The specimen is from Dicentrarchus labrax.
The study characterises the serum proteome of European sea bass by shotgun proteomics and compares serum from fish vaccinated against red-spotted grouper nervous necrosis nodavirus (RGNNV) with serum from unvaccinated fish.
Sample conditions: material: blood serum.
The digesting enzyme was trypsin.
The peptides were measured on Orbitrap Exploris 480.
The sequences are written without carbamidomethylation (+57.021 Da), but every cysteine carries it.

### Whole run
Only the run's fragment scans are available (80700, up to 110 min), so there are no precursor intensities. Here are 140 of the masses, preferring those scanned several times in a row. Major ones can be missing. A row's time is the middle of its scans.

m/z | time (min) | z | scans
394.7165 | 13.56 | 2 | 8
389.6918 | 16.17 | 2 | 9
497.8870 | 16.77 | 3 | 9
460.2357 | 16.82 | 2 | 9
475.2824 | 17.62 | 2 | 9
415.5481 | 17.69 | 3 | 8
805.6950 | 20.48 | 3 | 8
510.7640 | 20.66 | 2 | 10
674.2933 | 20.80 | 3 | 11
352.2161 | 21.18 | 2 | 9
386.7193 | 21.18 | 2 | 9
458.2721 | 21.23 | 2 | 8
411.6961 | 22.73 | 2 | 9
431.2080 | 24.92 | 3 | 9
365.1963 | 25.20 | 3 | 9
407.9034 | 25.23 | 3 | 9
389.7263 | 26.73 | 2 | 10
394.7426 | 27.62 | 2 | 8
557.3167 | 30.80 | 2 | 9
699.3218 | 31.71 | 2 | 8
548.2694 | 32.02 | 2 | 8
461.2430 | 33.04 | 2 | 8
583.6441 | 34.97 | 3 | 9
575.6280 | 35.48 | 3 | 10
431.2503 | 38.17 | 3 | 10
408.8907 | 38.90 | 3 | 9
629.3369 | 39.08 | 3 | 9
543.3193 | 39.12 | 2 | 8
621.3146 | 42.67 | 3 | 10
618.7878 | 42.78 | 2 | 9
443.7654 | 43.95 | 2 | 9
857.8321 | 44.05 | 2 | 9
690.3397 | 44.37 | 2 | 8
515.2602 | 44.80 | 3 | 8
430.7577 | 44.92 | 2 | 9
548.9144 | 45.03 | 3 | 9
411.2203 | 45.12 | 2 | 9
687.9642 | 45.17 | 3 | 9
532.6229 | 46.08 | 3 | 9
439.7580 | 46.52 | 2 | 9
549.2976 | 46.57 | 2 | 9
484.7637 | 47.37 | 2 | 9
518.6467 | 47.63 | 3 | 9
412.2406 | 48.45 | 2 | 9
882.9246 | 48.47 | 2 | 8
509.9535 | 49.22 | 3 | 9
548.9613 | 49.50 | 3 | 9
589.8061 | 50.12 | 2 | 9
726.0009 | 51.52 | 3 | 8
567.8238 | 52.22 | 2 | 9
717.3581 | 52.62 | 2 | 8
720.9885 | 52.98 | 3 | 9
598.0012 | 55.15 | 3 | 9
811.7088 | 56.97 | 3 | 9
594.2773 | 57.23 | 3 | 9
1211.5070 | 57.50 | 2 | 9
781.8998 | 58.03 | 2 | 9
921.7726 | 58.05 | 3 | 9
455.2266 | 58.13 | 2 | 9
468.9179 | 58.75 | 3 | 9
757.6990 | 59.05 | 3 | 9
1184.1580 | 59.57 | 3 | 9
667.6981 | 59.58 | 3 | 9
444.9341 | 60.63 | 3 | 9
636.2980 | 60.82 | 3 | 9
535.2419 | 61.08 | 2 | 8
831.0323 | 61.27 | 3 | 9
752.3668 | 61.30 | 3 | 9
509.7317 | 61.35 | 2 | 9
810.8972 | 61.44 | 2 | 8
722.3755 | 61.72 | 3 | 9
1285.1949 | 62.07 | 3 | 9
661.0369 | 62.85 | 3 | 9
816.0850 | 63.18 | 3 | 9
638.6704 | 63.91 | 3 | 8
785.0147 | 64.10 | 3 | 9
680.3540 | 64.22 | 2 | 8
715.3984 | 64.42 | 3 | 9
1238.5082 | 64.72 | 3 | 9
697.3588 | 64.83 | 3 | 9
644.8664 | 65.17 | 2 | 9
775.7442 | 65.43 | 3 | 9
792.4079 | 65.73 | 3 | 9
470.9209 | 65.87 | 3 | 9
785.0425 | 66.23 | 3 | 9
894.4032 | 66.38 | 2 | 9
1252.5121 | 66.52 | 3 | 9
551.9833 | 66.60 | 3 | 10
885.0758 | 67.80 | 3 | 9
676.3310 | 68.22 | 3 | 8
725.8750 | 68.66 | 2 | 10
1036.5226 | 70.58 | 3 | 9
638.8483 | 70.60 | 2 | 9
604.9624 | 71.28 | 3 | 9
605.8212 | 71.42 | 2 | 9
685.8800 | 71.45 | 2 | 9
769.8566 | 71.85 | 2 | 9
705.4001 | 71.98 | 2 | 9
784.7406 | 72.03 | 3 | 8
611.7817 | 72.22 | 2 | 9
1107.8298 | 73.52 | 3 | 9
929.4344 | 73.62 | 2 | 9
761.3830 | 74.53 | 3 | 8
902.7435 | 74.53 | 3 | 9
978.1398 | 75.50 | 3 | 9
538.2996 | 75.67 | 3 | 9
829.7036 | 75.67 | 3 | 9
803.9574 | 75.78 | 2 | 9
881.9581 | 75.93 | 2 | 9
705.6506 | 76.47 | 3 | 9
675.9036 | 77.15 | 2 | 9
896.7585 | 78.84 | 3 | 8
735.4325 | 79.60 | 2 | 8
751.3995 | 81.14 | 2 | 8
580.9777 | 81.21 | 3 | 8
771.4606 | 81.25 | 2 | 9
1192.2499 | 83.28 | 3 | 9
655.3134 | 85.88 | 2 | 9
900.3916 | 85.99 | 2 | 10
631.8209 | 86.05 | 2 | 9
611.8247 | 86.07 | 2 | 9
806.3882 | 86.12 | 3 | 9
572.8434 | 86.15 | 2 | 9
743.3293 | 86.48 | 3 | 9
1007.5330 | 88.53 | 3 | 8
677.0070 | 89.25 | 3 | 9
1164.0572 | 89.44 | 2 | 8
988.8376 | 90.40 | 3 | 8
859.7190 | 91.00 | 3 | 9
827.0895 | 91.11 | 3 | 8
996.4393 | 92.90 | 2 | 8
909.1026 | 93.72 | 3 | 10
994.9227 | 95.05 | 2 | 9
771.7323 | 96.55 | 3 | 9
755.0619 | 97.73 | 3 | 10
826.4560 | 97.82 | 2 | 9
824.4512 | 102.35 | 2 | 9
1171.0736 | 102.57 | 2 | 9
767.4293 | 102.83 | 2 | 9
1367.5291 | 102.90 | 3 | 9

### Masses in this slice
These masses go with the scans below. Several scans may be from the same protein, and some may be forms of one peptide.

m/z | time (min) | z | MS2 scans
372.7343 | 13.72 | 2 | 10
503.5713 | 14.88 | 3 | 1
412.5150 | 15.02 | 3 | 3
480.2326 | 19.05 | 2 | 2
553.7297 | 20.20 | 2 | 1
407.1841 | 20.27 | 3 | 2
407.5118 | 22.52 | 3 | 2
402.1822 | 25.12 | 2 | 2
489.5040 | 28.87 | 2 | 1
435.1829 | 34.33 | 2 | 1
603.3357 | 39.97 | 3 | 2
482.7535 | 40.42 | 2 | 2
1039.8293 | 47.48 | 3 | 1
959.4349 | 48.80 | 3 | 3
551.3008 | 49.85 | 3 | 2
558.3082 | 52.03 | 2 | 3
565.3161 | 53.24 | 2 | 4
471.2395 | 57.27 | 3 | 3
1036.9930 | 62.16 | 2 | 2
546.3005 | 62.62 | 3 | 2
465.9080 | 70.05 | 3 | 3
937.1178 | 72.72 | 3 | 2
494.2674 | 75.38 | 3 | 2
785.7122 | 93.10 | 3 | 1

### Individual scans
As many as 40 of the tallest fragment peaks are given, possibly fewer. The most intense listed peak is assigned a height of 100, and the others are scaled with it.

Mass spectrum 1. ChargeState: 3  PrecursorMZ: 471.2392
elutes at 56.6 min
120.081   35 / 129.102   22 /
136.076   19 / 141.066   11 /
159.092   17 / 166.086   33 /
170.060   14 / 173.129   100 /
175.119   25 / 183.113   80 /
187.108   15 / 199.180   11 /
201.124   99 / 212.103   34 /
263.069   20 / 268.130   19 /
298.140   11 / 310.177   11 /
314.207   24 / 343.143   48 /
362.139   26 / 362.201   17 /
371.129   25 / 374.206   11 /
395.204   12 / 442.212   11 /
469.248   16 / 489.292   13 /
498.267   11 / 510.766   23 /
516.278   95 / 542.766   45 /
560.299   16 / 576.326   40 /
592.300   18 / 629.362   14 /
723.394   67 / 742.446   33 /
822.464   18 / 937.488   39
Ranking:
  EVVM[Oxidation]DVFSWKR | firm
Ion assignments:
- 201.124: a_2
- 723.394: y_5
- 542.766: y_8(2+)
- 576.326: y_4
- 937.488: y_7
- 120.081: F immonium
- 362.139: internal VM[Oxidation]D
- 175.119: y_1
- 510.766: y_8-64(2+)
- 592.300: y_9(2+)
- 822.464: y_6
- 362.201: y_5(2+)
- 159.092: W immonium
- 560.299: y_9-64(2+)
- 469.248: y_7(2+)
- 489.292: y_3
- 395.204: y_9(3+)
- 310.177: b_3-18

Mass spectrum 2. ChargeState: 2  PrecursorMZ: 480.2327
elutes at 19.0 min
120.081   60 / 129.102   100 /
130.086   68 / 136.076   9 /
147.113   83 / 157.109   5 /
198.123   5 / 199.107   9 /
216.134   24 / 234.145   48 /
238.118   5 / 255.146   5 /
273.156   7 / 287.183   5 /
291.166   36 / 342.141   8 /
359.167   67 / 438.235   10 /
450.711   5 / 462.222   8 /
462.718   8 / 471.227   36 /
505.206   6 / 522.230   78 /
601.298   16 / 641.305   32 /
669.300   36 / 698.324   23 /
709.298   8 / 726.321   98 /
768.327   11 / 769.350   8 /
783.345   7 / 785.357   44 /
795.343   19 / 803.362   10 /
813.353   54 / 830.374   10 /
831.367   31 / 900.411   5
Ranking:
  RSDYFGSK | firm
Ion assignments:
- 129.102: y_1-18
- 726.321: b_6
- 147.113: y_1
- 522.230: b_4
- 130.086: y_1-17
- 359.167: b_3
- 120.081: F immonium
- 813.353: b_7
- 234.145: y_2
- 785.357: a_7
- 291.166: y_3
- 471.227: p-18(2+)
- 669.300: b_5
- 641.305: a_5
- 216.134: y_2-18
- 698.324: a_6
- 795.343: b_7-18
- 601.298: y_5
- 438.235: y_4
- 803.362: y_7
- 136.076: Y immonium
- 709.298: b_6-17
- 342.141: b_3-17
- 273.156: y_3-18
- 505.206: b_4-17

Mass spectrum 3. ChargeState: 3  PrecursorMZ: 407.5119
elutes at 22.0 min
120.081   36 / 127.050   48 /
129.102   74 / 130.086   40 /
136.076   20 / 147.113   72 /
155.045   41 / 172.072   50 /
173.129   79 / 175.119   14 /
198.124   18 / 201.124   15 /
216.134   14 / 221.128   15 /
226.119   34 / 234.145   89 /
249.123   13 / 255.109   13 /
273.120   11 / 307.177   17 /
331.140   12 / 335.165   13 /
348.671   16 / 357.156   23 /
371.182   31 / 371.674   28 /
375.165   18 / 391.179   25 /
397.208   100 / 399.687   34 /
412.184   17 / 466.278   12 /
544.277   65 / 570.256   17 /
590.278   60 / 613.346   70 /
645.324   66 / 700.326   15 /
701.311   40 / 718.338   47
Ranking:
  ESSSSVMDYSK with an M+1 precursor | speculative
  LTN[Deamidated]NMMCAHK | speculative
  LTNN[Deamidated]MMCAHK | speculative
Ion assignments (top candidate):
- 397.208: y_3
- 234.145: y_2
- 129.102: y_1-18
- 147.113: y_1
- 130.086: y_1-17
- 371.674: y_6(2+)
- 136.076: Y immonium
- 216.134: y_2-18

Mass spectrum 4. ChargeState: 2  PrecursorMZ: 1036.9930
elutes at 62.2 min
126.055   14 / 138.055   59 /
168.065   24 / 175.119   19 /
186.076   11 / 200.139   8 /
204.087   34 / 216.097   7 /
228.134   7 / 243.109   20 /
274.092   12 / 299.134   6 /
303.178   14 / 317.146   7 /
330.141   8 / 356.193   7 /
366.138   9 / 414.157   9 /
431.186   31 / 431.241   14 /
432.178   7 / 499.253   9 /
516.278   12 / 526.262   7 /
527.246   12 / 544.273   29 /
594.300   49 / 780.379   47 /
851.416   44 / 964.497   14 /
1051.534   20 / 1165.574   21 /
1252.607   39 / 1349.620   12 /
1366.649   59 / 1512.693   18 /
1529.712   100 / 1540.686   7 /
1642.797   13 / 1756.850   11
Ranking:
  TSQNIYNSNSLAWYQQR | firm
Ion assignments:
- 1529.712: y_12
- 1366.649: y_11
- 594.300: y_4
- 780.379: y_5
- 851.416: y_6
- 1252.607: y_10
- 431.186: b_4
- 544.273: b_5
- 1165.574: y_9
- 1051.534: y_8
- 243.109: internal QN
- 175.119: y_1
- 1512.693: y_12-17
- 964.497: y_7
- 303.178: y_2
- 431.241: y_3
- 1642.797: y_13
- 516.278: a_5
- 1349.620: y_11-17
- 527.246: b_5-17
- 1756.850: y_14
- 200.139: internal NI-28
- 330.141: internal SQN
- 317.146: b_3
- 228.134: internal NI
- 356.193: internal QNI
- 216.097: internal SQ
- 299.134: b_3-18

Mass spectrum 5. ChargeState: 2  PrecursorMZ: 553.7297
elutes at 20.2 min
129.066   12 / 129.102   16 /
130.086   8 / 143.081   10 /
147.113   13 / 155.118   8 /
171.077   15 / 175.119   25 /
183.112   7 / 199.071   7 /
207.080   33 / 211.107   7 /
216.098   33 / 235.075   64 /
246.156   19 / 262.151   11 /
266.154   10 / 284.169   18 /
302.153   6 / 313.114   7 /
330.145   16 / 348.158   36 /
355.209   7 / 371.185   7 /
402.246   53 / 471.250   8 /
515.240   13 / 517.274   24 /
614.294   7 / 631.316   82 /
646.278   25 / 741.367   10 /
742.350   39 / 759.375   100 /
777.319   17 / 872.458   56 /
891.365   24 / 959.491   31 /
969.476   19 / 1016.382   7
Ranking:
  TNNMMCAHK | firm
Ion assignments:
- 216.098: b_2
- 646.278: y_5
- 891.365: y_7
- 284.169: y_2
- 777.319: y_6
- 129.102: y_1-18
- 147.113: y_1
- 515.240: y_4
- 130.086: y_1-17
- 199.071: b_2-17
- 355.209: y_3
- 313.114: b_3-17

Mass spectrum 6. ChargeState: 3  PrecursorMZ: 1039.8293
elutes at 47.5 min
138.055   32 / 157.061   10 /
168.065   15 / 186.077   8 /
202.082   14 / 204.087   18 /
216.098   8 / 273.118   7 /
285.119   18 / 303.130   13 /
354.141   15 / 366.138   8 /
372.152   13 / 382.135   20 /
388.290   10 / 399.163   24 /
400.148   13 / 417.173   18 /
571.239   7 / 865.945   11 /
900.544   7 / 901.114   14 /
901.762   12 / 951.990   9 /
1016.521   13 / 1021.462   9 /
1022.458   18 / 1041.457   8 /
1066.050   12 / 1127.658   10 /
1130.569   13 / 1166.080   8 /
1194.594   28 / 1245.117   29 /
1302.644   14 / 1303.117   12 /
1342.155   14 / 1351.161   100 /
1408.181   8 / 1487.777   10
Ranking:
  SGGTNPDTGAEVETAGWGSTDNLGSRPDKLK | firm
Ion assignments:
- 1351.161: y_26(2+)
- 1245.117: y_24(2+)
- 1194.594: y_23(2+)
- 399.163: b_5-18
- 285.119: b_4-18
- 417.173: b_5
- 202.082: b_3
- 1302.644: y_25(2+)
- 1342.155: y_26-18(2+)
- 1016.521: y_19(2+)
- 303.130: b_4
- 1130.569: y_21(2+)
- 400.148: b_5-17
- 1066.050: y_20(2+)
- 865.945: y_16(2+)
- 388.290: y_3
- 1127.658: y_10
- 1487.777: y_14
- 951.990: y_18(2+)
- 1166.080: y_22(2+)
- 216.098: internal TN
- 1408.181: y_27(2+)
- 571.239: internal PDTGAE
- 273.118: internal GTN

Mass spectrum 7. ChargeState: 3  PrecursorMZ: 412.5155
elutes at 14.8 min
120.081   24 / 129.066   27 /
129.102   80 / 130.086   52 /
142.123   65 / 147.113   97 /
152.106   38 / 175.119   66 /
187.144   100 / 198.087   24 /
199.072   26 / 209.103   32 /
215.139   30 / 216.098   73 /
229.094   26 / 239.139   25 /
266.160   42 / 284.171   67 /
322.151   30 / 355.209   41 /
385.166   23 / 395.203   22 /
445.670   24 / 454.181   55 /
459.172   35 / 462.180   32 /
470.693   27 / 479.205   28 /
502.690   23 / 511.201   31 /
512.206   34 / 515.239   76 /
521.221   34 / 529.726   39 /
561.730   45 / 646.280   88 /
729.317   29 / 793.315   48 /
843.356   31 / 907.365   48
Compared with scan 5, the neutral mass is about 129.08 Da heavier. The peaks in common include scan 5's y_1, y_2, y_3, y_4 and y_5.
Ranking:
  LTNNM[Oxidation]MCAHK | good
Ion assignments:
- 187.144: a_2
- 147.113: y_1
- 646.280: y_5
- 129.102: y_1-18
- 515.239: y_4
- 216.098: internal TN
- 284.171: y_2
- 454.181: y_7(2+)
- 130.086: y_1-17
- 907.365: y_7
- 793.315: y_6
- 561.730: y_9(2+)
- 266.160: y_2-18
- 355.209: y_3
- 529.726: y_9-64(2+)
- 209.103: internal AH
- 511.201: y_8(2+)
- 843.356: y_7-64
- 215.139: b_2
- 729.317: y_6-64
- 479.205: y_8-64(2+)
- 229.094: internal NN
- 445.670: y_7-17(2+)
- 198.087: internal TN-18
- 502.690: y_8-17(2+)

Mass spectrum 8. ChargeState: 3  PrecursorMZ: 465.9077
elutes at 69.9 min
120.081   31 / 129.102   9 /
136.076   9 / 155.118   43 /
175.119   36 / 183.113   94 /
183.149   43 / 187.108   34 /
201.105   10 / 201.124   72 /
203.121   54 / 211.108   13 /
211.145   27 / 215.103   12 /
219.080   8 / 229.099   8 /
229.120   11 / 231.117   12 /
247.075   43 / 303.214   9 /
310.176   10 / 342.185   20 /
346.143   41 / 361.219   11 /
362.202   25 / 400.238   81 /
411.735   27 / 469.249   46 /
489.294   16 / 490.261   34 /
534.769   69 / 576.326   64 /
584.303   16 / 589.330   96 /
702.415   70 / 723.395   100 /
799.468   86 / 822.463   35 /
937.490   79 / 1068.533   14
Compared with scan 1, this peptide measures about 15.99 Da lighter. The peaks in common include that scan's y_1, y_3, y_4, y_5, y_5(2+), y_6, y_7 and y_7(2+). Shifted by that mass, divided by the ion's charge: scan 1's y_8(2+) to 534.769, y_9(2+) to 584.303.
Ranking:
  EVVMDVFSWKR | firm
Ion assignments:
- 723.395: y_5
- 937.490: y_7
- 201.124: a_2
- 534.769: y_8(2+)
- 576.326: y_4
- 203.121: internal VM-28
- 469.249: y_7(2+)
- 247.075: internal MD
- 346.143: internal VMD
- 175.119: y_1
- 822.463: y_6
- 187.108: internal DV-28
- 120.081: F immonium
- 411.735: y_6(2+)
- 362.202: y_5(2+)
- 489.294: y_3
- 584.303: y_9(2+)
- 1068.533: y_8
- 211.108: b_2-18
- 231.117: internal VM
- 215.103: internal DV
- 229.120: b_2
- 310.176: b_3-18
- 303.214: y_2
- 219.080: internal MD-28

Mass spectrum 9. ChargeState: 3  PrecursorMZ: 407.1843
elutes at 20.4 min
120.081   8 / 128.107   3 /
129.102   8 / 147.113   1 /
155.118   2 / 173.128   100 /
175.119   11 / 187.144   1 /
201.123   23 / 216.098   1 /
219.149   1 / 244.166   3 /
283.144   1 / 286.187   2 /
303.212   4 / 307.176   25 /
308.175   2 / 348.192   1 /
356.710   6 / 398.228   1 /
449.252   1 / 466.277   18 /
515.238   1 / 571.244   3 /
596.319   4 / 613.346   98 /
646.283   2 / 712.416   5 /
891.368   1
Compared with scan 7, this peptide measures about 15.99 Da lighter. Recurring here: scan 7's y_1, y_4 and y_5. Moved by the same mass: scan 7's y_7 to 891.368.
Ranking:
  LTNNMMCAHK | good
Ion assignments:
- 129.102: y_1-18
- 646.283: y_5
- 515.238: y_4
- 147.113: y_1
- 891.368: y_7
- 187.144: a_2

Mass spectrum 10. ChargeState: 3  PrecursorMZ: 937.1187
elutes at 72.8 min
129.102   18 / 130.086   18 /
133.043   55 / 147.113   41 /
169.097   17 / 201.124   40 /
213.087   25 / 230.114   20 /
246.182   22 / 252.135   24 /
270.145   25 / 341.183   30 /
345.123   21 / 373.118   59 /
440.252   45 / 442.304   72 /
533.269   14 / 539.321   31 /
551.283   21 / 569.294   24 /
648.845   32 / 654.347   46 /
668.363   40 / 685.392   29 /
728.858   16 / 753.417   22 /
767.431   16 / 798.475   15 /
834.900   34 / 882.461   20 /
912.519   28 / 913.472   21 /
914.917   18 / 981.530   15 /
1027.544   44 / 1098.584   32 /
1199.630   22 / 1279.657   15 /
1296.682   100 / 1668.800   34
Ranking:
  EVPATAVVDVCPDCPTADNLNEPVVK | firm
Ion assignments:
- 1296.682: y_12
- 442.304: y_4
- 373.118: internal CPD
- 133.043: C(cam) immonium
- 440.252: internal PATAV
- 1027.544: y_9
- 147.113: y_1
- 668.363: b_7
- 201.124: a_2
- 1668.800: y_15
- 834.900: y_15(2+)
- 1098.584: y_10
- 648.845: y_12(2+)
- 539.321: internal PATAVV
- 341.183: internal PATA
- 685.392: y_6
- 912.519: y_8
- 270.145: internal PAT
- 213.087: internal PD
- 569.294: b_6
- 252.135: internal PAT-18
- 1199.630: y_11
- 246.182: y_2
- 551.283: b_6-18
- 882.461: b_9
- 914.917: y_16(2+)
- 129.102: y_1-18
- 130.086: y_1-17
- 169.097: internal PA
- 767.431: b_8
- 728.858: y_13(2+)
- 981.530: b_10
- 1279.657: y_12-17
- 798.475: y_7

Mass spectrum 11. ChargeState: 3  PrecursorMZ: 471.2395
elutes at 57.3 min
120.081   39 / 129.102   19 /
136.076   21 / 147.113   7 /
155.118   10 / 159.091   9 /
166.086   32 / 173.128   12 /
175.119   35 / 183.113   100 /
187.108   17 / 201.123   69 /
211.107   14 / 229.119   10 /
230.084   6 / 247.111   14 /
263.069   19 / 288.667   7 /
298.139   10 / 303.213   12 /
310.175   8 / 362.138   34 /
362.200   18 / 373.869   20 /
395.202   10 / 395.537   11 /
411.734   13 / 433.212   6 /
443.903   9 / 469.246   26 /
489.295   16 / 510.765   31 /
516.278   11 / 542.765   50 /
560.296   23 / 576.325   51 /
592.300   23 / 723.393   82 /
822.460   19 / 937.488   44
Same precursor as scan 1. The peaks in common include that scan's y_5, y_5(2+), y_6, y_7, y_7(2+), y_8(2+), y_9(2+) and y_9(3+).
Ranking:
  EVVM[Oxidation]DVFSWKR | firm
Ion assignments:
- 723.393: y_5
- 201.123: a_2
- 576.325: y_4
- 542.765: y_8(2+)
- 937.488: y_7
- 120.081: F immonium
- 175.119: y_1
- 362.138: internal VM[Oxidation]D
- 510.765: y_8-64(2+)
- 469.246: y_7(2+)
- 592.300: y_9(2+)
- 822.460: y_6
- 263.069: internal M[Oxidation]D
- 362.200: y_5(2+)
- 489.295: y_3
- 211.107: b_2-18
- 247.111: internal VM[Oxidation]
- 411.734: y_6(2+)
- 303.213: y_2
- 395.537: y_9(3+) iso1
- 395.202: y_9(3+)
- 229.119: b_2
- 159.091: W immonium
- 310.175: b_3-18
- 288.667: y_4(2+)

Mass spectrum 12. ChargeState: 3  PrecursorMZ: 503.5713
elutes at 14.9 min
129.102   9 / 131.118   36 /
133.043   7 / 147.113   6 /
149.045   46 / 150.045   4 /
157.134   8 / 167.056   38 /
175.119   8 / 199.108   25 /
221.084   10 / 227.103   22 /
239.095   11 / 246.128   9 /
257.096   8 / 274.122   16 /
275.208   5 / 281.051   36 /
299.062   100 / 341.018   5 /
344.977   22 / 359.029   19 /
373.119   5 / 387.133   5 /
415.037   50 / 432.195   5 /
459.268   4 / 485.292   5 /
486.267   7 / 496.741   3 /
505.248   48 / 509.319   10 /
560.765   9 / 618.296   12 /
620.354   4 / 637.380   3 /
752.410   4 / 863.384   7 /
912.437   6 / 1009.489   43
Ranking:
  ICPEPCDQPHKK | firm
Ion assignments:
- 505.248: y_8(2+)
- 1009.489: y_8
- 274.122: b_2
- 618.296: y_10(2+)
- 509.319: y_4
- 129.102: y_1-18
- 246.128: a_2
- 560.765: y_9-18(2+)
- 133.043: C(cam) immonium
- 147.113: y_1
- 912.437: y_7
- 387.133: internal CPE
- 275.208: y_2
- 373.119: internal PCD
- 620.354: y_5-17
- 752.410: y_6
- 637.380: y_5

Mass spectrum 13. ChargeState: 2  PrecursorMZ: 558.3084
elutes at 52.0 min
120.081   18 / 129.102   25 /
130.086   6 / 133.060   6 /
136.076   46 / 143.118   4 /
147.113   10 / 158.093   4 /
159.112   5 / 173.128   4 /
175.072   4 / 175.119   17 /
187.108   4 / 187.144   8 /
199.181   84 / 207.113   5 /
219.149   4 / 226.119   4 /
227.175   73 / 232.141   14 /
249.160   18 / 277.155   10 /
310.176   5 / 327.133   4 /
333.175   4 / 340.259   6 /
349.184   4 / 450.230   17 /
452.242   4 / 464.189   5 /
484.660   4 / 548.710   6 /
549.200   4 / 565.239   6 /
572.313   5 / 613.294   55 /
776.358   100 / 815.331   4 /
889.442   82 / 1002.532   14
Ranking:
  LLIYYTSSR | firm
Ion assignments:
- 776.358: y_6
- 199.181: a_2
- 889.442: y_7
- 227.175: b_2
- 613.294: y_5
- 136.076: Y immonium
- 249.160: internal IY-28
- 175.119: y_1
- 450.230: y_4
- 1002.532: y_8
- 277.155: internal IY
- 340.259: b_3
- 349.184: y_3
- 158.093: y_1-17
- 327.133: internal YY
- 175.072: internal SS

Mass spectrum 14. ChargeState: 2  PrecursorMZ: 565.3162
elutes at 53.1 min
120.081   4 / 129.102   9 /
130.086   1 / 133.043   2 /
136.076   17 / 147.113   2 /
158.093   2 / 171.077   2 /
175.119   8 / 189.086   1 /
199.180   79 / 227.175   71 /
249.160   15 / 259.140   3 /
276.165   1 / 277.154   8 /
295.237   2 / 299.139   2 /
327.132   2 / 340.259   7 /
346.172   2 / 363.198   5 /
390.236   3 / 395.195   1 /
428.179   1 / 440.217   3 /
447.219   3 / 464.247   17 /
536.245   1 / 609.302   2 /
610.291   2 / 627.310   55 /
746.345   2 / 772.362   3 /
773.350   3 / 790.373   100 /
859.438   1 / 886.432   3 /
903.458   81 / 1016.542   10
Ranking:
  LLIYYTSTR | firm
Ion assignments:
- 790.373: y_6
- 903.458: y_7
- 199.180: a_2
- 227.175: b_2
- 627.310: y_5
- 464.247: y_4
- 136.076: Y immonium
- 249.160: internal IY-28
- 1016.542: y_8
- 175.119: y_1
- 277.154: internal IY
- 340.259: b_3
- 363.198: y_3
- 259.140: y_2-17
- 773.350: y_6-17
- 772.362: y_6-18
- 440.217: internal IYY
- 390.236: internal LIY
- 886.432: y_7-17
- 447.219: y_4-17
- 346.172: y_3-17
- 299.139: internal YY-28
- 327.132: internal YY
- 171.077: internal TS-18
- 609.302: y_5-18
- 158.093: y_1-17
- 276.165: y_2
- 428.179: internal YYT
- 189.086: internal TS

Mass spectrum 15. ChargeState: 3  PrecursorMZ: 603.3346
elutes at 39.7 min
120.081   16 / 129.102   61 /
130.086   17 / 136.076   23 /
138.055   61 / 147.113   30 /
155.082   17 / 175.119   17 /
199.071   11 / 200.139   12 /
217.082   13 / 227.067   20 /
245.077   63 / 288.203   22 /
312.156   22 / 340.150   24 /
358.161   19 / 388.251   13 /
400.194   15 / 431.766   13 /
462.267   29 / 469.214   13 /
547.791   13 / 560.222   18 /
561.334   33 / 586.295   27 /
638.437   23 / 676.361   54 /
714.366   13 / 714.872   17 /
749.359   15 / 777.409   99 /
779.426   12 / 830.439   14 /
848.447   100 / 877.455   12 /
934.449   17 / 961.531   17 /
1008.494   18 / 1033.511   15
Ranking:
  RVVLGLHSLTEPEETK | fair
Ion assignments:
- 129.102: y_1-18
- 147.113: y_1
- 638.437: b_6
- 358.161: y_6-17(2+)
- 130.086: y_1-17
- 120.081: b_2-17(2+)
- 1033.511: y_9
- 431.766: b_8(2+)
- 388.251: b_7(2+)
Likely also present: EDIATDVTVSR (2+), giving y_1 175.119, b_2 245.077, y_4 462.267, y_5 561.334, y_6 676.361, y_7 777.409, y_8 848.447, y_9 961.531

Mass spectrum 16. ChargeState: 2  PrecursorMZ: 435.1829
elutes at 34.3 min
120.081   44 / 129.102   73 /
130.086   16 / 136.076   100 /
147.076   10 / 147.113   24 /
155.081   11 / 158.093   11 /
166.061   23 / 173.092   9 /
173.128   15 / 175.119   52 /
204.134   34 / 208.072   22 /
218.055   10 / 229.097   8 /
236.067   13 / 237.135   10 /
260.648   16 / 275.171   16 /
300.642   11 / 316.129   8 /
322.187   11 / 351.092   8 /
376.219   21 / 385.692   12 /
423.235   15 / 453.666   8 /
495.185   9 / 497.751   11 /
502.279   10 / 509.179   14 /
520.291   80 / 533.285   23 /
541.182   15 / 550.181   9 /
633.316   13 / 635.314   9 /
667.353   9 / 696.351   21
Ranking: unknown

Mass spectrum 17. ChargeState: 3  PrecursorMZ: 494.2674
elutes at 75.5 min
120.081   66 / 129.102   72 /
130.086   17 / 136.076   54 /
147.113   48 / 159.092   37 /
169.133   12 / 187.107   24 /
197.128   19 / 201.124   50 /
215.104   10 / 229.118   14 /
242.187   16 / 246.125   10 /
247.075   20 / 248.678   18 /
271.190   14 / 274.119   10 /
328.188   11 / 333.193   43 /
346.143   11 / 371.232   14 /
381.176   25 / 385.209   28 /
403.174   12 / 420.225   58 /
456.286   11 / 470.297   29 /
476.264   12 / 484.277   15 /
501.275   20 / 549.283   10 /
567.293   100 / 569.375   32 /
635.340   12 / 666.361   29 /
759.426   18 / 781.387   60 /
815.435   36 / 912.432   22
Ranking:
  LKEVVMDVFSWK | firm
Ion assignments:
- 567.293: y_4
- 129.102: y_1-18
- 120.081: F immonium
- 781.387: y_6
- 420.225: y_3
- 201.124: internal EV-28
- 147.113: y_1
- 333.193: y_2
- 159.092: W immonium
- 815.435: b_7
- 666.361: y_5
- 470.297: b_4
- 187.107: internal DV-28
- 912.432: y_7
- 247.075: internal MD
- 130.086: y_1-17
- 242.187: b_2
- 371.232: b_3
- 229.118: internal EV
- 346.143: internal VMD
- 328.188: internal EVV
- 274.119: internal SW
- 215.104: internal DV
- 549.283: y_4-18
- 246.125: internal SW-28

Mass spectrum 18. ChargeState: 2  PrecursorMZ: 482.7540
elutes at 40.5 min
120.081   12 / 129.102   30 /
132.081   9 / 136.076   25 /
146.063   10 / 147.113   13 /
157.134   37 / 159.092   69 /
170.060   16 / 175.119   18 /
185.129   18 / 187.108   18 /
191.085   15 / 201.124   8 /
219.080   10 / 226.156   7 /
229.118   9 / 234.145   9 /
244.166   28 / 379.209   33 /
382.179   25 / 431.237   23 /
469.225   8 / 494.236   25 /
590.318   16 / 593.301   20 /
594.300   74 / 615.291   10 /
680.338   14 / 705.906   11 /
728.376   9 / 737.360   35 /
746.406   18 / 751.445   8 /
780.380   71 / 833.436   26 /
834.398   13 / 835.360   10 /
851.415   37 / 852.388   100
Compared with scan 4, the neutral mass is about 1108.48 Da lighter. Shared peaks include that scan's y_1, y_3, y_4, y_5 and y_6.
Ranking:
  LAWYQQR | firm
Ion assignments:
- 594.300: y_4
- 780.380: y_5
- 159.092: W immonium
- 157.134: a_2
- 851.415: y_6
- 382.179: y_5-17(2+)
- 136.076: Y immonium
- 431.237: y_3
- 175.119: y_1
- 185.129: b_2
- 834.398: y_6-17
Likely also present: LDGSVDFGR (2+), giving b_2 229.118, y_3 379.209, y_4 494.236, y_5 593.301, y_6 680.338, y_7 737.360, y_8 852.388

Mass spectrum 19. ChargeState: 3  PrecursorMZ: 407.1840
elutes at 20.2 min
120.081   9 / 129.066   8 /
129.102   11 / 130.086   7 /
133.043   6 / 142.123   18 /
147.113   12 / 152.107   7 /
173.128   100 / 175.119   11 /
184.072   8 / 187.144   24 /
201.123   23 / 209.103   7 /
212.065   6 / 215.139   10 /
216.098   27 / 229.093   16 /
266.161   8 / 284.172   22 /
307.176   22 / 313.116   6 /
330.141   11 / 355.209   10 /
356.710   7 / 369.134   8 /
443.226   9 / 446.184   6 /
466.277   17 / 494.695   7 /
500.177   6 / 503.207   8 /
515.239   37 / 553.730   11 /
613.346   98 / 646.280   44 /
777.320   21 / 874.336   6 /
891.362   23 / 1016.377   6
Same precursor as scan 9 and at about the same time. Shared peaks include scan 9's y_1, y_4, y_5 and y_7.
Ranking:
  LTNNMMCAHK | firm
Ion assignments:
- 646.280: y_5
- 515.239: y_4
- 187.144: a_2
- 891.362: y_7
- 284.172: y_2
- 777.320: y_6
- 147.113: y_1
- 129.102: y_1-18
- 330.141: internal TNN
- 553.730: y_9(2+)
- 355.209: y_3
- 215.139: b_2
- 443.226: b_4
- 503.207: y_8(2+)
- 369.134: internal CAH
- 266.161: y_2-18
- 494.695: y_8-17(2+)
- 130.086: y_1-17
- 446.184: y_7(2+)
- 874.336: y_7-17
- 500.177: internal MCAH
- 133.043: C(cam) immonium

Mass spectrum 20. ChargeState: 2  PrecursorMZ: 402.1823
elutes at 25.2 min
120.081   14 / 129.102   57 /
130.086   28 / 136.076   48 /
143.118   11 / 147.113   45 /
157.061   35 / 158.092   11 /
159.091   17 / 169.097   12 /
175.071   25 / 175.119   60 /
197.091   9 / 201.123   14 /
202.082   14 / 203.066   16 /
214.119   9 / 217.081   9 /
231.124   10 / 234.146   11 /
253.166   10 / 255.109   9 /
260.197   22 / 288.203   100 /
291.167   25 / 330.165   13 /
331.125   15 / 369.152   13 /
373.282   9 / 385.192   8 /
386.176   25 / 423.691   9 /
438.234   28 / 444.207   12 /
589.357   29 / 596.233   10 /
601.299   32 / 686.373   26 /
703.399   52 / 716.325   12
Compared with scan 2, the neutral mass is about 156.10 Da lighter. Shared peaks include scan 2's y_1, y_2, y_3, y_4 and y_5. Moved by the same mass: that scan's b_3 to 203.066 (b_2 here).
Ranking:
  SDYFGSK | firm
Ion assignments:
- 129.102: y_1-18
- 136.076: Y immonium
- 147.113: y_1
- 601.299: y_5
- 130.086: y_1-17
- 438.234: y_4
- 175.071: a_2
- 291.167: y_3
- 203.066: b_2
- 120.081: F immonium
- 716.325: y_6
- 234.146: y_2

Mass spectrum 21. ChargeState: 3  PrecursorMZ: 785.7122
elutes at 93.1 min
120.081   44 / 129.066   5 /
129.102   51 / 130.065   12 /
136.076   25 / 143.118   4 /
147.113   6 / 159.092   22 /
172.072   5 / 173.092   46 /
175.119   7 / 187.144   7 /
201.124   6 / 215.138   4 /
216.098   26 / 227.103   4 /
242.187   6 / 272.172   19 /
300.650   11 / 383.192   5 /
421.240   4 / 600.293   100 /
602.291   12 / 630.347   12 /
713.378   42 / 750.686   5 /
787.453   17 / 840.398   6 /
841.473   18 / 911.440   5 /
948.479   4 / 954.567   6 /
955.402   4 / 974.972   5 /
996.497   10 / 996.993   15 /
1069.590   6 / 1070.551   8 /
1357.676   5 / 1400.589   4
Ranking: no peptide assigned

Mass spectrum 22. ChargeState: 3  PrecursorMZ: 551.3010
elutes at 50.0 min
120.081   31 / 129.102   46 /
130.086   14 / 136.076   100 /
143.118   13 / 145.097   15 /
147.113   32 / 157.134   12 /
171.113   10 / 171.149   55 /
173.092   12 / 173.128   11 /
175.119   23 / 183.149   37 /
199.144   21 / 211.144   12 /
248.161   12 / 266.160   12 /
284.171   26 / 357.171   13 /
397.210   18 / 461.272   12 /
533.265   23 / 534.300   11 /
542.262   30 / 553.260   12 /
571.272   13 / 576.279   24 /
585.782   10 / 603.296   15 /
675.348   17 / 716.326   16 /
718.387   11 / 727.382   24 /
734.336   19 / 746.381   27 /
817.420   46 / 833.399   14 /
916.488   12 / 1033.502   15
Ranking:
  VVLGLHSLTEPEETK | firm
Ion assignments:
- 171.149: a_2
- 129.102: y_1-18
- 147.113: y_1
- 727.382: y_13(2+)
- 199.144: b_2
- 1033.502: y_9
- 603.296: y_5
- 833.399: y_7
- 130.086: y_1-17
- 248.161: y_2
- 718.387: y_13-18(2+)
- 585.782: y_10(2+)

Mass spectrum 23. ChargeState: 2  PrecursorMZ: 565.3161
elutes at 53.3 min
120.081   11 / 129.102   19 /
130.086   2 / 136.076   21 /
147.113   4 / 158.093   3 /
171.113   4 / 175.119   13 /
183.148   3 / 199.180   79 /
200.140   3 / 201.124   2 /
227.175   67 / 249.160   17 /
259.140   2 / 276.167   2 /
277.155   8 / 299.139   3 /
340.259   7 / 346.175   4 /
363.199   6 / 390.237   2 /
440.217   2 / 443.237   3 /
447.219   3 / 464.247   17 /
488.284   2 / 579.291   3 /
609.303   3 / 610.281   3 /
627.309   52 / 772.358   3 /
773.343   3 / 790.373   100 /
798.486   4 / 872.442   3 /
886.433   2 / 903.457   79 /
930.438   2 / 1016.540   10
The same precursor as scan 14 and at about the same time. The peaks in common include that scan's y_1, y_2, y_3, y_4, y_5, y_6, y_7 and y_8.
Ranking:
  LLIYYTSTR | firm
Ion assignments:
- 790.373: y_6
- 903.457: y_7
- 199.180: a_2
- 227.175: b_2
- 627.309: y_5
- 136.076: Y immonium
- 249.160: internal IY-28
- 464.247: y_4
- 175.119: y_1
- 1016.540: y_8
- 277.155: internal IY
- 340.259: b_3
- 363.199: y_3
- 346.175: y_3-17
- 610.281: y_5-17
- 772.358: y_6-18
- 158.093: y_1-17
- 773.343: y_6-17
- 447.219: y_4-17
- 609.303: y_5-18
- 276.167: y_2
- 259.140: y_2-17
- 440.217: internal IYY
- 390.237: internal LIY
- 886.433: y_7-17

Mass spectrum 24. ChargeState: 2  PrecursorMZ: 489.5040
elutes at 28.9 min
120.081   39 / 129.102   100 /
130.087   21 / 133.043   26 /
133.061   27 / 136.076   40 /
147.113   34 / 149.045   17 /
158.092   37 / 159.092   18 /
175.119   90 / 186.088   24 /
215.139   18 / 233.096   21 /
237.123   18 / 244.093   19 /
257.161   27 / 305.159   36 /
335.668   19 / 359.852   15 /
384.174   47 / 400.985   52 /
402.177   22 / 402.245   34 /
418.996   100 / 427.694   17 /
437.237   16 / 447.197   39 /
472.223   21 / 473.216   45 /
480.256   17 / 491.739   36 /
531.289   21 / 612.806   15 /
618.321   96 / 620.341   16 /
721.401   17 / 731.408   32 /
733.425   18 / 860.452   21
Ranking: no confident match

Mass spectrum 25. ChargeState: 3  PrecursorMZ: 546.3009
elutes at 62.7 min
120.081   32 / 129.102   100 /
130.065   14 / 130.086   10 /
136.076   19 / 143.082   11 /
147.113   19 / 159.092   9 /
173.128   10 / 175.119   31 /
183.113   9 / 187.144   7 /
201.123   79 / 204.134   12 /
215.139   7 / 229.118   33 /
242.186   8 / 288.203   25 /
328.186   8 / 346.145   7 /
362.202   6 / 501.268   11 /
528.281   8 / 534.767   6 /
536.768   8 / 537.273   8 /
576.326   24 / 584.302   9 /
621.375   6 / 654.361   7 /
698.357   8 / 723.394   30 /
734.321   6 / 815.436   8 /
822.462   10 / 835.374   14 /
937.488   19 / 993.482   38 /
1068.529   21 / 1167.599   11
Relative to scan 17, this peptide measures about 156.10 Da heavier. The peaks in common include scan 17's b_2 and b_7. Moved by the same mass: that scan's y_3 to 576.326 (y_4 here), y_4 to 723.394 (y_5 here), y_5 to 822.462 (y_6 here), y_6 to 937.488 (y_7 here), y_7 to 1068.529 (y_8 here).
Ranking:
  LKEVVMDVFSWKR | firm
Ion assignments:
- 120.081: F immonium
- 175.119: y_1
- 723.394: y_5
- 576.326: y_4
- 1068.529: y_8
- 937.488: y_7
- 1167.599: y_9
- 822.462: y_6
- 159.092: W immonium
- 584.302: y_9(2+)
- 698.357: y_11(2+)
- 815.436: b_7
- 328.186: internal EVV
- 242.186: b_2
- 346.145: internal VMD
- 362.202: y_5(2+)
- 534.767: y_8(2+)

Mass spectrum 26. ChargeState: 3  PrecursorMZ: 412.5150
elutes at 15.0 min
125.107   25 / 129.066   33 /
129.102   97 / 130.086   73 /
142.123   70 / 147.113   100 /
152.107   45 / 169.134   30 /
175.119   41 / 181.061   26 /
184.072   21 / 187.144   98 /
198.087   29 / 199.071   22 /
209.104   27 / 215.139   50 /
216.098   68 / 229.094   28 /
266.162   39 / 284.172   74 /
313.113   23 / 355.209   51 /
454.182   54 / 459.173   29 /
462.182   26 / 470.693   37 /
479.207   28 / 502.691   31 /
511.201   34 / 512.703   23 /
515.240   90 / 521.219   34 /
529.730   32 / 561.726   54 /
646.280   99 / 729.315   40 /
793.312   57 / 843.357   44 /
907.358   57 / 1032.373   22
The same precursor as scan 7 and at about the same time. Shared peaks include that scan's y_3, y_4, y_5, y_6, y_7, y_7(2+), y_8(2+) and y_9(2+).
Ranking:
  LTNNM[Oxidation]MCAHK | good
Ion assignments:
- 147.113: y_1
- 646.280: y_5
- 187.144: a_2
- 129.102: y_1-18
- 515.240: y_4
- 284.172: y_2
- 130.086: y_1-17
- 216.098: internal TN
- 793.312: y_6
- 907.358: y_7
- 454.182: y_7(2+)
- 561.726: y_9(2+)
- 355.209: y_3
- 215.139: b_2
- 843.357: y_7-64
- 729.315: y_6-64
- 266.162: y_2-18
- 511.201: y_8(2+)
- 529.730: y_9-64(2+)
- 502.691: y_8-17(2+)
- 198.087: internal TN-18
- 229.094: internal NN
- 479.207: y_8-64(2+)
- 209.104: internal AH

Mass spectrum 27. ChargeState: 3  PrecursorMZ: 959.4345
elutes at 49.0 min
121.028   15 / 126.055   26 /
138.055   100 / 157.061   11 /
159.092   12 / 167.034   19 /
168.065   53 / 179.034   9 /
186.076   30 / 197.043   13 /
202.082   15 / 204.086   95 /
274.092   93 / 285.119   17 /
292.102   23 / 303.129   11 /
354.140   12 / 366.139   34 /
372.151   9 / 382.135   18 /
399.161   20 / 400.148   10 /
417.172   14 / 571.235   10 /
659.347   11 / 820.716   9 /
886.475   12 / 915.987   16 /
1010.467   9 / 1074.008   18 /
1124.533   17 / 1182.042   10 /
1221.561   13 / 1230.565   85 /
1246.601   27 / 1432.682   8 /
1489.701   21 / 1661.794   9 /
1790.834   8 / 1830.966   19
Relative to scan 6, the neutral mass is about 241.18 Da lighter. Recurring here: scan 6's b_3, b_4 and b_5. Shifted by that mass, divided by the ion's charge: that scan's y_10 to 886.475 (y_8 here), y_14 to 1246.601 (y_12 here), y_23(2+) to 1074.008 (y_21(2+) here), y_24(2+) to 1124.533 (y_22(2+) here), y_25(2+) to 1182.042 (y_23(2+) here).
Ranking:
  SGGTNPDTGAEVETAGWGSTDNLGSRPDK | good
Ion assignments:
- 1230.565: y_24(2+)
- 1246.601: y_12
- 1489.701: y_14
- 399.161: b_5-18
- 1074.008: y_21(2+)
- 1124.533: y_22(2+)
- 285.119: b_4-18
- 202.082: b_3
- 417.172: b_5
- 1221.561: y_24-18(2+)
- 159.092: W immonium
- 886.475: y_8
- 659.347: y_6
- 303.129: b_4
- 1182.042: y_23(2+)
- 400.148: b_5-17
- 571.235: internal PDTGAE
- 1661.794: y_16
- 1790.834: y_17
- 1432.682: y_13

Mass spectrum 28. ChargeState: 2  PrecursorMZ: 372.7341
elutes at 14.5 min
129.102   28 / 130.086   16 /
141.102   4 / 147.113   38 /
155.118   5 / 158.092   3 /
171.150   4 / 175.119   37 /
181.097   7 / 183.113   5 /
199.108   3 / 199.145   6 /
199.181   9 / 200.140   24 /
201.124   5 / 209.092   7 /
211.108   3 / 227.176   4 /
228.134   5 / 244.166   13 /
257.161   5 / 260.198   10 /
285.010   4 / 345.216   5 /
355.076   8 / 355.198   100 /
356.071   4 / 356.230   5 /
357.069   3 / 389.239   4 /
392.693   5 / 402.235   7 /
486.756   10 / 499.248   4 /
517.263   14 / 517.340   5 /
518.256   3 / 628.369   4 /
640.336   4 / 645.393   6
Ranking:
  KAGLDLK | tentative
  VAKGELK | speculative
More than one sequence is compatible with the scan.
Ion assignments (top candidate):
- 147.113: y_1
- 129.102: y_1-18
- 200.140: b_2
- 130.086: y_1-17
- 260.198: y_2
- 183.113: b_2-17
- 257.161: b_3

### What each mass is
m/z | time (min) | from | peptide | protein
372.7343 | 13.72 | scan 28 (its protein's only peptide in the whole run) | KAGLDLK (uncertain) | lratb.1, if the peptide is right (rests on one peptide)
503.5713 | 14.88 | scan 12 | ICPEPCDQPHKK | cfd
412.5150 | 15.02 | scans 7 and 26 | LTNNM[Oxidation]MCAHK | cfd
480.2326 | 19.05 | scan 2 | RSDYFGSK | cfd
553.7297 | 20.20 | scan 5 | TNNMMCAHK | cfd
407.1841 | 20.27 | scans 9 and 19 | LTNNMMCAHK | cfd
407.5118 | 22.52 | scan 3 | ESSSSVMDYSK with an M+1 precursor (only a guess) | -
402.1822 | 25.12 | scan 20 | SDYFGSK | cfd
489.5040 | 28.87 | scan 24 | unknown | -
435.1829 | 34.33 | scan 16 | unknown | -
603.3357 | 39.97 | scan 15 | RVVLGLHSLTEPEETK (uncertain) | cfd, if the peptide is right
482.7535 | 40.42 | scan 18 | LAWYQQR | Ig-like domain-containing protein (A0A8C4FG01)
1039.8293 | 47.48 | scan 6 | SGGTNPDTGAEVETAGWGSTDNLGSRPDKLK | cfd
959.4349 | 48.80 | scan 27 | SGGTNPDTGAEVETAGWGSTDNLGSRPDK | cfd
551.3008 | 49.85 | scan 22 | VVLGLHSLTEPEETK | cfd
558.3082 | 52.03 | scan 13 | LLIYYTSSR | Ig-like domain-containing protein (A0A8C4FG01)
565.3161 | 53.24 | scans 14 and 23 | LLIYYTSTR | a variant or close relative of Ig-like domain-containing protein (A0A8C4FG01)
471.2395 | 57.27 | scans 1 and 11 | EVVM[Oxidation]DVFSWKR | cfd
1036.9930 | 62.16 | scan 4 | TSQNIYNSNSLAWYQQR | Ig-like domain-containing protein (A0A8C4FG01)
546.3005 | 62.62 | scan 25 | LKEVVMDVFSWKR | cfd
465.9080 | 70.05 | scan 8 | EVVMDVFSWKR | cfd
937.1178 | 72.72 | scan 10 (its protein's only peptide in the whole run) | EVPATAVVDVCPDCPTADNLNEPVVK | Cystatin fetuin-B-type domain-containing protein (A0A8C4H319) (rests on one peptide)
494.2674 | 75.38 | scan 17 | LKEVVMDVFSWK | cfd
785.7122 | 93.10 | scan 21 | unknown | -

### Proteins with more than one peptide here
- Scans 1, 2, 5, 6, 7, 8, 9, 11, 12, 17, 19, 20, 22, 25, 26 and 27: 11 peptides of trypsin (cfd, A0A8C4IE20). These scans cover residues 78-92, 138-179 and 182-211 of its 274 residues. Scan 15 may belong here too.
- Scans 4, 13, 14, 18 and 23: 4 peptides of Ig-like domain-containing protein (A0A8C4FG01) or of its close relatives.